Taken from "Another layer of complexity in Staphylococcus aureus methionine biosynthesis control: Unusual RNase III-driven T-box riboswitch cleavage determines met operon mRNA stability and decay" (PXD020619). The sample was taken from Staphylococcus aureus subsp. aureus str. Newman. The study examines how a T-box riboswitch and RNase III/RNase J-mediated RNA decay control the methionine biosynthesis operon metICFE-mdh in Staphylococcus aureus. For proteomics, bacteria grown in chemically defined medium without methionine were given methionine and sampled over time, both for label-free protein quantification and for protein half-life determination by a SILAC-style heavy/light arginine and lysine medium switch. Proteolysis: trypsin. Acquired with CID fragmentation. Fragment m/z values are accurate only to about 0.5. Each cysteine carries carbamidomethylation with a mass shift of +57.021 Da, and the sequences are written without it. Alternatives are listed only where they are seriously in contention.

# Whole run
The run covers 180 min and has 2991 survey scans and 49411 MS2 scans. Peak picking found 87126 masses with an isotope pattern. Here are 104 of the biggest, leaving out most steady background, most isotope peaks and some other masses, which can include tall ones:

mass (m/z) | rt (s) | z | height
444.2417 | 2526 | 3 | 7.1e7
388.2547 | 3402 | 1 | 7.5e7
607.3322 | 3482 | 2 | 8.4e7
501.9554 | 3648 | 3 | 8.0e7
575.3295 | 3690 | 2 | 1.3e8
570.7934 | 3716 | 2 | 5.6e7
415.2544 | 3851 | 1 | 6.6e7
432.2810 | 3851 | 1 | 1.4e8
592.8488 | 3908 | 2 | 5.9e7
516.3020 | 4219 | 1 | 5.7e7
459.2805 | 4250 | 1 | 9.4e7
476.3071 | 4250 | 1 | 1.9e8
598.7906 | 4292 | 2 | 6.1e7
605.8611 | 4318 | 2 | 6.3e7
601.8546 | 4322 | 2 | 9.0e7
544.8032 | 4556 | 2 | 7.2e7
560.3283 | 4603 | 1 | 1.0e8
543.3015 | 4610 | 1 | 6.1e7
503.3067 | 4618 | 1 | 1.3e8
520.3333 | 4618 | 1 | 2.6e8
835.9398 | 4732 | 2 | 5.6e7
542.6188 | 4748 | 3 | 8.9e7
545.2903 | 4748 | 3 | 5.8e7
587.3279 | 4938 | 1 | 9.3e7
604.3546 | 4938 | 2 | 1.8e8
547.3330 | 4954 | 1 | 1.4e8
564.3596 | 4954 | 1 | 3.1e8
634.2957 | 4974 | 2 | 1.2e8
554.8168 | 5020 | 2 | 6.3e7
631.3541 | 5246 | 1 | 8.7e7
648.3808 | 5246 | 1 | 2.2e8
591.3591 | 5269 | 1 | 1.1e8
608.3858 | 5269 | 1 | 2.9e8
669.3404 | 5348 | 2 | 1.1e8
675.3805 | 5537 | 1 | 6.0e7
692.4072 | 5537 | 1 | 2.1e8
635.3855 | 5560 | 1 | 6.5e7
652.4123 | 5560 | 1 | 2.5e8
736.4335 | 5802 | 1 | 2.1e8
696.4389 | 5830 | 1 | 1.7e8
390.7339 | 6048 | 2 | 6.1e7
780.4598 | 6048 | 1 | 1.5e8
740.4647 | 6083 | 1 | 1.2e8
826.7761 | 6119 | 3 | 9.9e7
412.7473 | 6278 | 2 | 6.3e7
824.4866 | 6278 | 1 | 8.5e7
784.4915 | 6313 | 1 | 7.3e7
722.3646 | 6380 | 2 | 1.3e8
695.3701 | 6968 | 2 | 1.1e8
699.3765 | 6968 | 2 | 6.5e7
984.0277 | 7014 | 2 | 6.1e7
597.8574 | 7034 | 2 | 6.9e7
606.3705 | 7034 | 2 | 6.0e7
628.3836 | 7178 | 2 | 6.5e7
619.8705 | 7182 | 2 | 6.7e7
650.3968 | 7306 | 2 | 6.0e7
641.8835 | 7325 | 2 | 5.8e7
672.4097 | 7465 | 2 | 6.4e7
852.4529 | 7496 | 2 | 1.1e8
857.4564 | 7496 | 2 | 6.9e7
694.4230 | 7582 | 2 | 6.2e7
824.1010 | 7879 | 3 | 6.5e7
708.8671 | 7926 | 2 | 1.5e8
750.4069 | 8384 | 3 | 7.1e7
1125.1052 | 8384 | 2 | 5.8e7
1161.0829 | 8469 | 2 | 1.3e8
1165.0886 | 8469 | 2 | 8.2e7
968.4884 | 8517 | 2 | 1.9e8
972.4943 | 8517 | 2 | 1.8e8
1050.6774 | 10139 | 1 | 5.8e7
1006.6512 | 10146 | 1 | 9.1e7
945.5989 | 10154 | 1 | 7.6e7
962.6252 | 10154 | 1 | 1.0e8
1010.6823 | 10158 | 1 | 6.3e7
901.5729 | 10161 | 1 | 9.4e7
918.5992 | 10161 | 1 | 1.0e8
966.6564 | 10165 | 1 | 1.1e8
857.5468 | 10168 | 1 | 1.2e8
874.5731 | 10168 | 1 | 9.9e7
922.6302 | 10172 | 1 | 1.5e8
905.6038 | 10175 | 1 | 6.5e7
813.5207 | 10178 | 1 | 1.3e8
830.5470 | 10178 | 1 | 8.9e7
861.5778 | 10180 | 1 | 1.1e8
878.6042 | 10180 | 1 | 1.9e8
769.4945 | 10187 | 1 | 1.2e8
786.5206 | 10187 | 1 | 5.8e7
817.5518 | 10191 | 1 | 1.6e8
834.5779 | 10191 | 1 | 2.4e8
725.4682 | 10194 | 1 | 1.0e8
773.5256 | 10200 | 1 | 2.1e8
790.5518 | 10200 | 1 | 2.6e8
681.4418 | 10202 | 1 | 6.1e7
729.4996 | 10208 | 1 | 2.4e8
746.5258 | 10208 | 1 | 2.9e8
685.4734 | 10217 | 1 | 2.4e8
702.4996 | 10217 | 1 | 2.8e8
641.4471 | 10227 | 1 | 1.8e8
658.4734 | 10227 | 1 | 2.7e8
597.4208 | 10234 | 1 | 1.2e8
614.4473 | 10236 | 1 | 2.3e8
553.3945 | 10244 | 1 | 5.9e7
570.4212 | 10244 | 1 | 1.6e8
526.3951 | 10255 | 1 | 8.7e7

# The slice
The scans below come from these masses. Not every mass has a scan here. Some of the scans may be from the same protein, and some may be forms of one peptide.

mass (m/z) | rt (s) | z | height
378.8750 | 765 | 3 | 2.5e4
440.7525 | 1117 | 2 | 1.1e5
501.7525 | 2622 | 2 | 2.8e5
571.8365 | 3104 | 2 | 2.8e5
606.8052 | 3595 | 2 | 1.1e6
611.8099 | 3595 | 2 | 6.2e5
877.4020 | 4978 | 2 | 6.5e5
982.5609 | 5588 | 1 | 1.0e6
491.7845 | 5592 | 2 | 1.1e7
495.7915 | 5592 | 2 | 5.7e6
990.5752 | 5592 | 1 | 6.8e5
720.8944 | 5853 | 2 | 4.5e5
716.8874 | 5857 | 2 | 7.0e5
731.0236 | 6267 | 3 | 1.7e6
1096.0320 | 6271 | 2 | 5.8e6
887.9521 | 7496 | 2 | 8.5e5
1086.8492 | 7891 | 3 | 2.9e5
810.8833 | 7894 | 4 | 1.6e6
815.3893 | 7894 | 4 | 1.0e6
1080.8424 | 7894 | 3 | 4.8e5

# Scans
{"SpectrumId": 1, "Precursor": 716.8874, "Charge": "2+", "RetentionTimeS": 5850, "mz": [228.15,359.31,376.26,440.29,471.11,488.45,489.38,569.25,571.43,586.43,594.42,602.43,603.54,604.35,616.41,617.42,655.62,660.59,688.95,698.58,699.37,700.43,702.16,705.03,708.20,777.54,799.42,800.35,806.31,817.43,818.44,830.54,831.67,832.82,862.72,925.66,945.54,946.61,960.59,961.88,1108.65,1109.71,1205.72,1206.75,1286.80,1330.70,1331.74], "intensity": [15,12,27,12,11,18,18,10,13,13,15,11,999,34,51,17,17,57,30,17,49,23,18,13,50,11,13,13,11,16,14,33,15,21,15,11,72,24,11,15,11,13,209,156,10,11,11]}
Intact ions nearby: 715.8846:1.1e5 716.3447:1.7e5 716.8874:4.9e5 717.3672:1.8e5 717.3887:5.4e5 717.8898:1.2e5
Top candidate: INPYDITGAEVLK (99%)
Interpreted peaks:
603.54	y11 2+
1205.72	y11
1206.75	y11 13C
660.59	y12 2+
616.41	y6
830.54	y8
617.42	y6 13C
817.43	b7
831.67	y8 13C

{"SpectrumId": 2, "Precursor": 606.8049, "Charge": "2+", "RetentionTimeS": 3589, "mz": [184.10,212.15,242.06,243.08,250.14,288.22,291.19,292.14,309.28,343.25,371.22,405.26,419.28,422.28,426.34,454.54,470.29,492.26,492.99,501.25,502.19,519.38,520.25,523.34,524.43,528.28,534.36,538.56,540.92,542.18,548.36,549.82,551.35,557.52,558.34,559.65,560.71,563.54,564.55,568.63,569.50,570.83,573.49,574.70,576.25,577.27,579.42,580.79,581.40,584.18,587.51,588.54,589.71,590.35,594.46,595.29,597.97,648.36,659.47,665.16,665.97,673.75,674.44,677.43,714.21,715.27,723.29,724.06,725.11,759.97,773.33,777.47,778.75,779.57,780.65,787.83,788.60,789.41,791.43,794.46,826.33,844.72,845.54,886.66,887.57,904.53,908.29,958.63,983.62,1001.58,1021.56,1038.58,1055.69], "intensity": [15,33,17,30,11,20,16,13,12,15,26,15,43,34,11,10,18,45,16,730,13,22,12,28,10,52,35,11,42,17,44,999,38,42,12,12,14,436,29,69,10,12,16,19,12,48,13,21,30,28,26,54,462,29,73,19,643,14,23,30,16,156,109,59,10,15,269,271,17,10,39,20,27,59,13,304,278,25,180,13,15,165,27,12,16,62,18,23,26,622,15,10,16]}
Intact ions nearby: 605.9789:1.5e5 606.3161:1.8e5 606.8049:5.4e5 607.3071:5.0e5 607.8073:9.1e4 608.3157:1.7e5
Top candidate: NPPINEEMLR (99%)
Interpreted peaks:
549.82	y9 2+
501.25	y8 2+
597.97	precursor-H2O 2+
1001.58	y8
791.43	y6
904.53	y7
677.43	y5
548.36	y4
419.28	y3
773.33	y6-H2O
422.28	b4
212.15	b2
983.62	y8-H2O
659.47	y5-H2O
519.38	b5-NH3

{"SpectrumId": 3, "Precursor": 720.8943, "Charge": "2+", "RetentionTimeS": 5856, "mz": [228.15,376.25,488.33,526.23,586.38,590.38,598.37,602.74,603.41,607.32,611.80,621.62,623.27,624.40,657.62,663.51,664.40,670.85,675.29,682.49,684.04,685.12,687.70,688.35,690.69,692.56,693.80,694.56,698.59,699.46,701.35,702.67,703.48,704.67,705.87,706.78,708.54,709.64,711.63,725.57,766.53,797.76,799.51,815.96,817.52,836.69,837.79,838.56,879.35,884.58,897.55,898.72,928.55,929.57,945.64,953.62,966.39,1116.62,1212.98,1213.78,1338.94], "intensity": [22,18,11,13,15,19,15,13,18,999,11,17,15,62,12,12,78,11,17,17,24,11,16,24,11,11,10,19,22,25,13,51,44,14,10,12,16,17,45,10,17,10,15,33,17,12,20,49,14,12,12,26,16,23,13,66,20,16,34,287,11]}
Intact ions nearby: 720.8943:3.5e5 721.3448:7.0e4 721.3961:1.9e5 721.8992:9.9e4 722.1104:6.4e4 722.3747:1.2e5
Against scan 1, this peptide measures about 8.01 Da heavier. Shifted by that mass, divided by the ion's charge: scan 1's y6 to 624.40, y8 to 838.56, y11 to 1213.78, y11 2+ to 607.32, y12 2+ to 664.40.
Top candidate: INPYDITGAEVLK[Label:13C(6)15N(2)] (99%)
Interpreted peaks:
607.32	y11 2+
1213.78	y11
664.40	y12 2+
953.62	y9
624.40	y6
838.56	y8
699.46	b6-NH3
688.35	a6
228.15	b2

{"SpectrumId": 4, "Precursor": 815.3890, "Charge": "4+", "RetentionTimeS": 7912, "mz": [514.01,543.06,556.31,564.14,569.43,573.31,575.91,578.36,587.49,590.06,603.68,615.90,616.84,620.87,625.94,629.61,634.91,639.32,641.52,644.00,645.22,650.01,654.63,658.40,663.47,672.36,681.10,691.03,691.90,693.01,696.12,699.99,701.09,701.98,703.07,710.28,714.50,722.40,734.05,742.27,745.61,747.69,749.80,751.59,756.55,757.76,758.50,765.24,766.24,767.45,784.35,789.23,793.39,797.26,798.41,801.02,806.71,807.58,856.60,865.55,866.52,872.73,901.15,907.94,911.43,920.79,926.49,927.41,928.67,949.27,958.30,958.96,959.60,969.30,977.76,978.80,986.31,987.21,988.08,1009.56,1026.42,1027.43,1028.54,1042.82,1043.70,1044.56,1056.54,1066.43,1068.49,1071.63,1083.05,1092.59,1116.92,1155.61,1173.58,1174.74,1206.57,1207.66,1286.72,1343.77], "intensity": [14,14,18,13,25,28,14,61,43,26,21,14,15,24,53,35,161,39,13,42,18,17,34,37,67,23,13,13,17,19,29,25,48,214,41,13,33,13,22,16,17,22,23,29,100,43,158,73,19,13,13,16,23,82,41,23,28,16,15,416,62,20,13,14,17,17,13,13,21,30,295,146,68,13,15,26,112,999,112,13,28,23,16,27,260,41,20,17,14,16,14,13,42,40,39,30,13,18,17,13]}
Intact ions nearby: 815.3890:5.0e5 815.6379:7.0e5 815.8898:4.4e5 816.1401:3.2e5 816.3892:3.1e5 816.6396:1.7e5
Top candidate: TIHEGTGAGSDFLGWVDLPVDYDK[Label:13C(6)15N(2)]EEFSR[Label:13C(6)15N(4)] (99%)
Interpreted peaks:
987.21	y16 2+
865.55	y14 2+
958.30	y15 2+
1043.70	y17 2+
701.98	y11 2+
634.91	b13-H2O 2+
758.50	y12 2+
756.55	b15-H2O 2+
639.32	b6
1173.58	b12
1026.42	b11
672.36	b14 2+
1027.43	b11 13C

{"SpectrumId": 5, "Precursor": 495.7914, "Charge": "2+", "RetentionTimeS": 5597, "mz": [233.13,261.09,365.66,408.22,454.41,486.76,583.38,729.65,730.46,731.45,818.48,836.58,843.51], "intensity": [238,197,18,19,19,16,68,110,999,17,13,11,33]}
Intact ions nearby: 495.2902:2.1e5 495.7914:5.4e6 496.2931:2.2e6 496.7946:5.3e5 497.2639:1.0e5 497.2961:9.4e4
Top candidate: FLFETVVK[Label:13C(6)15N(2)] (99%)
Interpreted peaks:
730.46	y6
233.13	a2
261.09	b2
583.38	y5
843.51	y7
408.22	b3
731.45	y6 13C
818.48	b7-H2O

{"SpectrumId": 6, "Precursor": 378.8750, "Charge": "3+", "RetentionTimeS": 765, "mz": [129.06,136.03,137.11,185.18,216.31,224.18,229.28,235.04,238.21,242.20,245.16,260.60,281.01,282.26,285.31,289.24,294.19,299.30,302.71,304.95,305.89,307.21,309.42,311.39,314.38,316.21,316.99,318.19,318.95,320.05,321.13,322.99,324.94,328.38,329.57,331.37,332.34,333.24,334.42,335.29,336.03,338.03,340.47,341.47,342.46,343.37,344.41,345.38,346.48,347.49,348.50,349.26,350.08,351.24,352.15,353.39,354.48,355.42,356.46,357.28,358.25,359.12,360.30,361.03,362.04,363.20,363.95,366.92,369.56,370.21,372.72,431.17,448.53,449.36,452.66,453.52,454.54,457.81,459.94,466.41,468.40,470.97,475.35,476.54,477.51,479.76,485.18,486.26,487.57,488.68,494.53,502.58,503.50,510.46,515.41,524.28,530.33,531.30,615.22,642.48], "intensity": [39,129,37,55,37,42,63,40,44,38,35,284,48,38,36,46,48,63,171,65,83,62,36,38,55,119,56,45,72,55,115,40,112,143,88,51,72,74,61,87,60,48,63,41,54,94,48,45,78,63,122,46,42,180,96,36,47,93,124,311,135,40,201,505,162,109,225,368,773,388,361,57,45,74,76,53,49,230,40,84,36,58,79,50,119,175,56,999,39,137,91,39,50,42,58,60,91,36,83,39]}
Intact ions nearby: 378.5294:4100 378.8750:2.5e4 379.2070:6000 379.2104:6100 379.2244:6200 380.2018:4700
Top candidate: YGK[Label:13C(6)15N(2)]EEAQK[Label:13C(6)15N(2)]R[Label:13C(6)15N(4)] (95%)
Interpreted peaks:
486.26	b4 or y8 2+
357.28	b3
260.60	y4 2+ or y6 3+
457.81	y7 2+
136.03	Imm-Y
321.13	y2
615.22	b5
185.18	y1

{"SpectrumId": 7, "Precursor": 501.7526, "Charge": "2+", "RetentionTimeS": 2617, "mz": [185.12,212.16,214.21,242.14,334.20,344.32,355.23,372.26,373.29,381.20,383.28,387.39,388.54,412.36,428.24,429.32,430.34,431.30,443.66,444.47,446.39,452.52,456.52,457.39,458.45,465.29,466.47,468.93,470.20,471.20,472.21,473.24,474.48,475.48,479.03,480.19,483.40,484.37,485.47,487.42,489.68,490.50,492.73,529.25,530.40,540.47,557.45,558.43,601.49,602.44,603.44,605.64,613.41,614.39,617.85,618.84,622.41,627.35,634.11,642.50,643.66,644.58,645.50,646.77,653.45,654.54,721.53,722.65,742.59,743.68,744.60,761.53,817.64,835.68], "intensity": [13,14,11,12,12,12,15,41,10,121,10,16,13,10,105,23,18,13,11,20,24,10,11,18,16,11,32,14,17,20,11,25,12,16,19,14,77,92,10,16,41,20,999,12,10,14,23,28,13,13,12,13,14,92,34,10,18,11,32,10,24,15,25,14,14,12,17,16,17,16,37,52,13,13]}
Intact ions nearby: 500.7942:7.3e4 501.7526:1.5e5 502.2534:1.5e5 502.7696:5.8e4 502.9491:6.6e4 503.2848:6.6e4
Top candidate: QLFGESEGK[Label:13C(6)15N(2)] (98%)
Interpreted peaks:
492.73	precursor-H2O 2+
381.20	y7 2+
428.24	y4 or b4-H2O
614.39	y6
761.53	y7
744.60	y7-NH3
558.43	b5-NH3
645.50	b6-NH3
446.39	b4

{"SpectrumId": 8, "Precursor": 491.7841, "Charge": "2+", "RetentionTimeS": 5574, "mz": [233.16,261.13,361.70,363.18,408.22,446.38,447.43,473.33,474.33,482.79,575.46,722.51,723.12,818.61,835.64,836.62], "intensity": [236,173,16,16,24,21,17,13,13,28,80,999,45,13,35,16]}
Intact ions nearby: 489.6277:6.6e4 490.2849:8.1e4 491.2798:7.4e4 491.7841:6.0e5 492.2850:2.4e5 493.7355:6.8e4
Against scan 5, the neutral mass is about 8.01 Da lighter. The peaks in common include that scan's b2 and b3. Shifted by that mass: that scan's y5 to 575.46, y6 to 722.51, y7 to 835.64.
Top candidate: FLFETVVK (99%)
Interpreted peaks:
722.51	y6
233.16	a2
261.13	b2
575.46	y5
835.64	y7
482.79	precursor-H2O 2+
408.22	b3
446.38	y4

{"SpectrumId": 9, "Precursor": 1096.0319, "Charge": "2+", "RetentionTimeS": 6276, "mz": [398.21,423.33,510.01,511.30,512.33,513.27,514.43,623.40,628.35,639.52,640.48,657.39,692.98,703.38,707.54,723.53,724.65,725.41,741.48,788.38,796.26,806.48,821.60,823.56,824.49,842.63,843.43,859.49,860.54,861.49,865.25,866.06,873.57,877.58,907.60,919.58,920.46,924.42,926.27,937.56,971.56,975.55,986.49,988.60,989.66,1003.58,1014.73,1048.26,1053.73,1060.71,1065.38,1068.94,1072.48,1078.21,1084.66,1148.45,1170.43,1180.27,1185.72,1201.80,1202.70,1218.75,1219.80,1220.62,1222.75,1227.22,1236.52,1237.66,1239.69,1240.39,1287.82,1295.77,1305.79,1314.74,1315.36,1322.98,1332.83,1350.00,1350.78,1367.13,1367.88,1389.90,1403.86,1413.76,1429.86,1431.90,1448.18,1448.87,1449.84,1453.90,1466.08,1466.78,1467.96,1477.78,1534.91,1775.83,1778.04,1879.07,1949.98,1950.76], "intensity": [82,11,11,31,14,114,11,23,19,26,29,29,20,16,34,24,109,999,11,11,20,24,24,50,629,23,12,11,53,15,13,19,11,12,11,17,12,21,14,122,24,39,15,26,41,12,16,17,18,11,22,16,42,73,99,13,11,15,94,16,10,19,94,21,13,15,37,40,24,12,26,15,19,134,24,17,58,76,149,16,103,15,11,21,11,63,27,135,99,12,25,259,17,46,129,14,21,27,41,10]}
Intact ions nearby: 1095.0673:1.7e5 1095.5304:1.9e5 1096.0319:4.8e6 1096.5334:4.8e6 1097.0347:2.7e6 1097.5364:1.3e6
Top candidate: QLATNEGYETFIVPDDVGGR[Label:13C(6)15N(4)] (99%)
Interpreted peaks:
725.41	y7
824.49	y8
1466.78	b13
1350.78	b12-NH3
1448.87	b13-H2O
1314.74	y12
1534.91	y14
937.56	y9
513.27	y5
1367.88	b12
1449.84	b13-H2O 13C
1084.66	y10
1185.72	y11
398.21	y4
860.54	b8-NH3
823.56	y15-H2O 2+
1477.78	y13
1237.66	b11-NH3
975.55	y18 2+
1236.52	b11-H2O
707.54	y7-H2O
511.30	b5-NH3
640.48	b6-NH3
657.39	b6
1879.07	y17
639.52	b6-H2O
988.60	b9-H2O
806.48	y8-H2O
1467.96	b13 13C
861.49	b8-NH3 13C
512.33	b5-NH3 13C
514.43	y5 13C

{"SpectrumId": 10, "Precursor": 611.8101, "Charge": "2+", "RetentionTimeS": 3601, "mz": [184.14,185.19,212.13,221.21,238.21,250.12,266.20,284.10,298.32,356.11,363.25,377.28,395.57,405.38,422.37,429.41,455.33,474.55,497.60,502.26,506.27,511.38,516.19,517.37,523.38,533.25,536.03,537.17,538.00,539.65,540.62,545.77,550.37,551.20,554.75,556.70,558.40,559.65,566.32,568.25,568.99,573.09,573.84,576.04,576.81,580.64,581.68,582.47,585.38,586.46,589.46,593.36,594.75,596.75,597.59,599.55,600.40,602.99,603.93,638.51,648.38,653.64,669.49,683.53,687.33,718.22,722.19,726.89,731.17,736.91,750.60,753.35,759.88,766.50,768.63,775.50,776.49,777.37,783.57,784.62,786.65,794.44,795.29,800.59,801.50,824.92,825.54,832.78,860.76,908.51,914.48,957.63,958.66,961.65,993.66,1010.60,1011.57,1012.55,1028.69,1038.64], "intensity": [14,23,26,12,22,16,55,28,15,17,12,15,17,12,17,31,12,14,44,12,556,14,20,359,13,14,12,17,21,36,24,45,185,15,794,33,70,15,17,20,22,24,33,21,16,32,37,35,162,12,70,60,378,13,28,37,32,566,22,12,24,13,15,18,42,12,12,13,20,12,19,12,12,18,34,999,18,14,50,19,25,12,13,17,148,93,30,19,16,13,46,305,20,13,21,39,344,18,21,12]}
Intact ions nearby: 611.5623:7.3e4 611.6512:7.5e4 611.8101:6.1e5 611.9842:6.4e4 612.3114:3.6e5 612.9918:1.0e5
Relative to scan 2, the neutral mass is about 10.01 Da heavier. Shared peaks include that scan's b2. Moved by the same mass: that scan's y3 to 429.41, y4 to 558.40, y5 to 687.33, y6 to 801.50, y7 to 914.48.
Top candidate: NPPINEEMLR[Label:13C(6)15N(4)] (99%)
Interpreted peaks:
554.75	y9 2+
602.99	precursor-H2O 2+
506.27	y8 2+
1011.57	y8
801.50	y6
558.40	y4
914.48	y7
687.33	y5
429.41	y3
212.13	b2
648.38	b6-NH3
185.19	y1
993.66	y8-H2O
1012.55	y8 13C

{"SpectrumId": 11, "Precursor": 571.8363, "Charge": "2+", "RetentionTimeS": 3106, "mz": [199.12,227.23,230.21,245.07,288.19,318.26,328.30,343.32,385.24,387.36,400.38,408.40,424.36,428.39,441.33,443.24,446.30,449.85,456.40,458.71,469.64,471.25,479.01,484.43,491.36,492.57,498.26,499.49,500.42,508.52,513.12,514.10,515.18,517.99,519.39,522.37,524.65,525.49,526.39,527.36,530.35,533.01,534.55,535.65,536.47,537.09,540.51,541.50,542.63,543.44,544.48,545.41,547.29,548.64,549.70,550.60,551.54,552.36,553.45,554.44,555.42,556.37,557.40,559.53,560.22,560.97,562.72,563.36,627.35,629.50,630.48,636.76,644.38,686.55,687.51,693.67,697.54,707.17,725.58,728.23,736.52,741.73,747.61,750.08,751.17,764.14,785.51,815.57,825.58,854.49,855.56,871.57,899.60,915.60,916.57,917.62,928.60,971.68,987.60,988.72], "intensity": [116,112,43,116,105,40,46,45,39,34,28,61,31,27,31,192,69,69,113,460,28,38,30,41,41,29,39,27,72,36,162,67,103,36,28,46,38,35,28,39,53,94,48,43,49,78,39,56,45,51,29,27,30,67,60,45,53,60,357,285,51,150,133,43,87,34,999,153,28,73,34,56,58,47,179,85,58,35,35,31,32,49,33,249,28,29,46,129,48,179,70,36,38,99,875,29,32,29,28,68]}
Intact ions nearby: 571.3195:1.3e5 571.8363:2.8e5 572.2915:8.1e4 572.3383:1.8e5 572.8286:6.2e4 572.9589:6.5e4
Top candidate: LITQIQQYK[Label:13C(6)15N(2)] (99%)
Interpreted peaks:
562.72	precursor-H2O 2+
916.57	y7
458.71	y7 2+
687.51	y5
556.37	y4-H2O
815.57	y6
456.40	b4
227.23	b2
446.30	y3
988.72	b8
697.54	b6
551.54	b5-H2O
825.58	b7
328.30	b3
318.26	y2
899.60	y7-NH3
971.68	b8-NH3
917.62	y7 13C

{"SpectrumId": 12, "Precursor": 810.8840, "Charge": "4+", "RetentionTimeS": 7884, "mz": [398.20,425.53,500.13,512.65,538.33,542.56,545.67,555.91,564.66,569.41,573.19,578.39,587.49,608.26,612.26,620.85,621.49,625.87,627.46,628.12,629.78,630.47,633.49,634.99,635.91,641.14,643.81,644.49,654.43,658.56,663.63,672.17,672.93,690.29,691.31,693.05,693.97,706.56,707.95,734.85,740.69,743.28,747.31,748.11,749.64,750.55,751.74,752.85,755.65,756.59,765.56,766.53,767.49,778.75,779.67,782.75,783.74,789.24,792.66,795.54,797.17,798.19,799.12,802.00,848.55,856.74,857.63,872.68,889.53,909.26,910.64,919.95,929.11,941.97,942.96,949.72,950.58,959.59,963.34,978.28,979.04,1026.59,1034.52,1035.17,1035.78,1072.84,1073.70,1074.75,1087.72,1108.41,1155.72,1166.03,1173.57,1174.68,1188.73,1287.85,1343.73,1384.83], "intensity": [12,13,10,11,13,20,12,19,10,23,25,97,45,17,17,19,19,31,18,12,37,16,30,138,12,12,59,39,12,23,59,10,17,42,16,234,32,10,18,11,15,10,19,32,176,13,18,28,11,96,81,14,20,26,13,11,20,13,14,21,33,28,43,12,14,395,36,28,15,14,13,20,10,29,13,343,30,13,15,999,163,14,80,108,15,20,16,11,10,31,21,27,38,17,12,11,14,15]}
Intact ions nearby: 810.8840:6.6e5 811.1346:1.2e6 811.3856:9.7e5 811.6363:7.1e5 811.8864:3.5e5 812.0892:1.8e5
Compared with scan 4, the neutral mass is about 18.02 Da lighter. The peaks in common include scan 4's b12. Shifted by that mass, divided by the ion's charge: that scan's y11 2+ to 693.05, y12 2+ to 749.64, y14 2+ to 856.74, y15 2+ to 949.72, y16 2+ to 978.28.
Top candidate: TIHEGTGAGSDFLGWVDLPVDYDKEEFSR (99%)
Interpreted peaks:
978.28	y16 2+
856.74	y14 2+
949.72	y15 2+
693.05	y11 2+
749.64	y12 2+
634.99	b13-H2O 2+
578.39	b12-H2O 2+
756.59	b15-H2O 2+
765.56	b15 2+
1034.52	y17 2+
643.81	b13 2+
587.49	b12 2+
1173.57	b12
633.49	y15 3+
872.68	b17 2+
795.54	y6
767.49	b8
1174.68	b12 13C

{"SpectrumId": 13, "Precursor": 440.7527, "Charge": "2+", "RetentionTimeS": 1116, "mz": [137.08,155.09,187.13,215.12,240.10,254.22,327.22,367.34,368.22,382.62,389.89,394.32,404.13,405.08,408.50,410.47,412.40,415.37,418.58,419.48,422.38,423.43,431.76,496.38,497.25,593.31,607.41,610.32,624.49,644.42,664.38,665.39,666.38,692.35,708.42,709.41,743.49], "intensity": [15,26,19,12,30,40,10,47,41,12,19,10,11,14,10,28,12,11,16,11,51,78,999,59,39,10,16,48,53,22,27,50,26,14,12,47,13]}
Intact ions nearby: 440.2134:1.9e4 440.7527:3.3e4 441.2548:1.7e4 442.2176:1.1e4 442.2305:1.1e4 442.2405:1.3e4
Top candidate: QQQEIVK[Label:13C(6)15N(2)] (99%)
Interpreted peaks:
431.76	precursor-H2O 2+
496.38	y4
624.49	y5
610.32	b5-NH3
709.41	b6-NH3
367.34	y3
254.22	y2
240.10	b2-NH3
155.09	y1

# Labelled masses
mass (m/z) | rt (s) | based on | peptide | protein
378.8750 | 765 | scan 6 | YGK[Label:13C(6)15N(2)]EEAQK[Label:13C(6)15N(2)]R[Label:13C(6)15N(4)] | pgi
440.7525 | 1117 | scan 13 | QQQEIVK[Label:13C(6)15N(2)] | pgi
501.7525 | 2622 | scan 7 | QLFGESEGK[Label:13C(6)15N(2)] | pgi
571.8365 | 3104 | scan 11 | LITQIQQYK[Label:13C(6)15N(2)] | fmtA
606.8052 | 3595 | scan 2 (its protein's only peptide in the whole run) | NPPINEEMLR | SAV1343 (rests on one peptide)
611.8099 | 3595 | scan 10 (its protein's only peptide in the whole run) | NPPINEEMLR[Label:13C(6)15N(4)] | SAV1343 (rests on one peptide)
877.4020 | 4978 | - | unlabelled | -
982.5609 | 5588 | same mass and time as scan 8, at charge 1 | FLFETVVK | pgi
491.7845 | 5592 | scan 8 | FLFETVVK | pgi
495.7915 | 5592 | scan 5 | FLFETVVK[Label:13C(6)15N(2)] | pgi
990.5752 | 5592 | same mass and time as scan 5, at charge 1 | FLFETVVK[Label:13C(6)15N(2)] | pgi
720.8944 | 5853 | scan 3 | INPYDITGAEVLK[Label:13C(6)15N(2)] | rqcH
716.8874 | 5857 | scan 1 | INPYDITGAEVLK | rqcH
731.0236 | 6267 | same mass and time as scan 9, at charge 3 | QLATNEGYETFIVPDDVGGR[Label:13C(6)15N(4)] | pgi
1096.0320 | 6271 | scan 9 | QLATNEGYETFIVPDDVGGR[Label:13C(6)15N(4)] | pgi
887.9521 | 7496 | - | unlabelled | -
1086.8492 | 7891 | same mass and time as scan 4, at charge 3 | TIHEGTGAGSDFLGWVDLPVDYDK[Label:13C(6)15N(2)]EEFSR[Label:13C(6)15N(4)] | pgi
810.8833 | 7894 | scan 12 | TIHEGTGAGSDFLGWVDLPVDYDKEEFSR | pgi
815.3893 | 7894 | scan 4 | TIHEGTGAGSDFLGWVDLPVDYDK[Label:13C(6)15N(2)]EEFSR[Label:13C(6)15N(4)] | pgi
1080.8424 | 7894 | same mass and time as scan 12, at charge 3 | TIHEGTGAGSDFLGWVDLPVDYDKEEFSR | pgi

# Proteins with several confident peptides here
- Scans 4, 5, 6, 7, 8, 9, 12 and 13: 6 peptides of Glucose-6-phosphate isomerase (pgi, A6QFH3). These scans cover residues 22-28, 33-61, 161-169, 183-202, 281-289 and 318-325 of its 443 residues.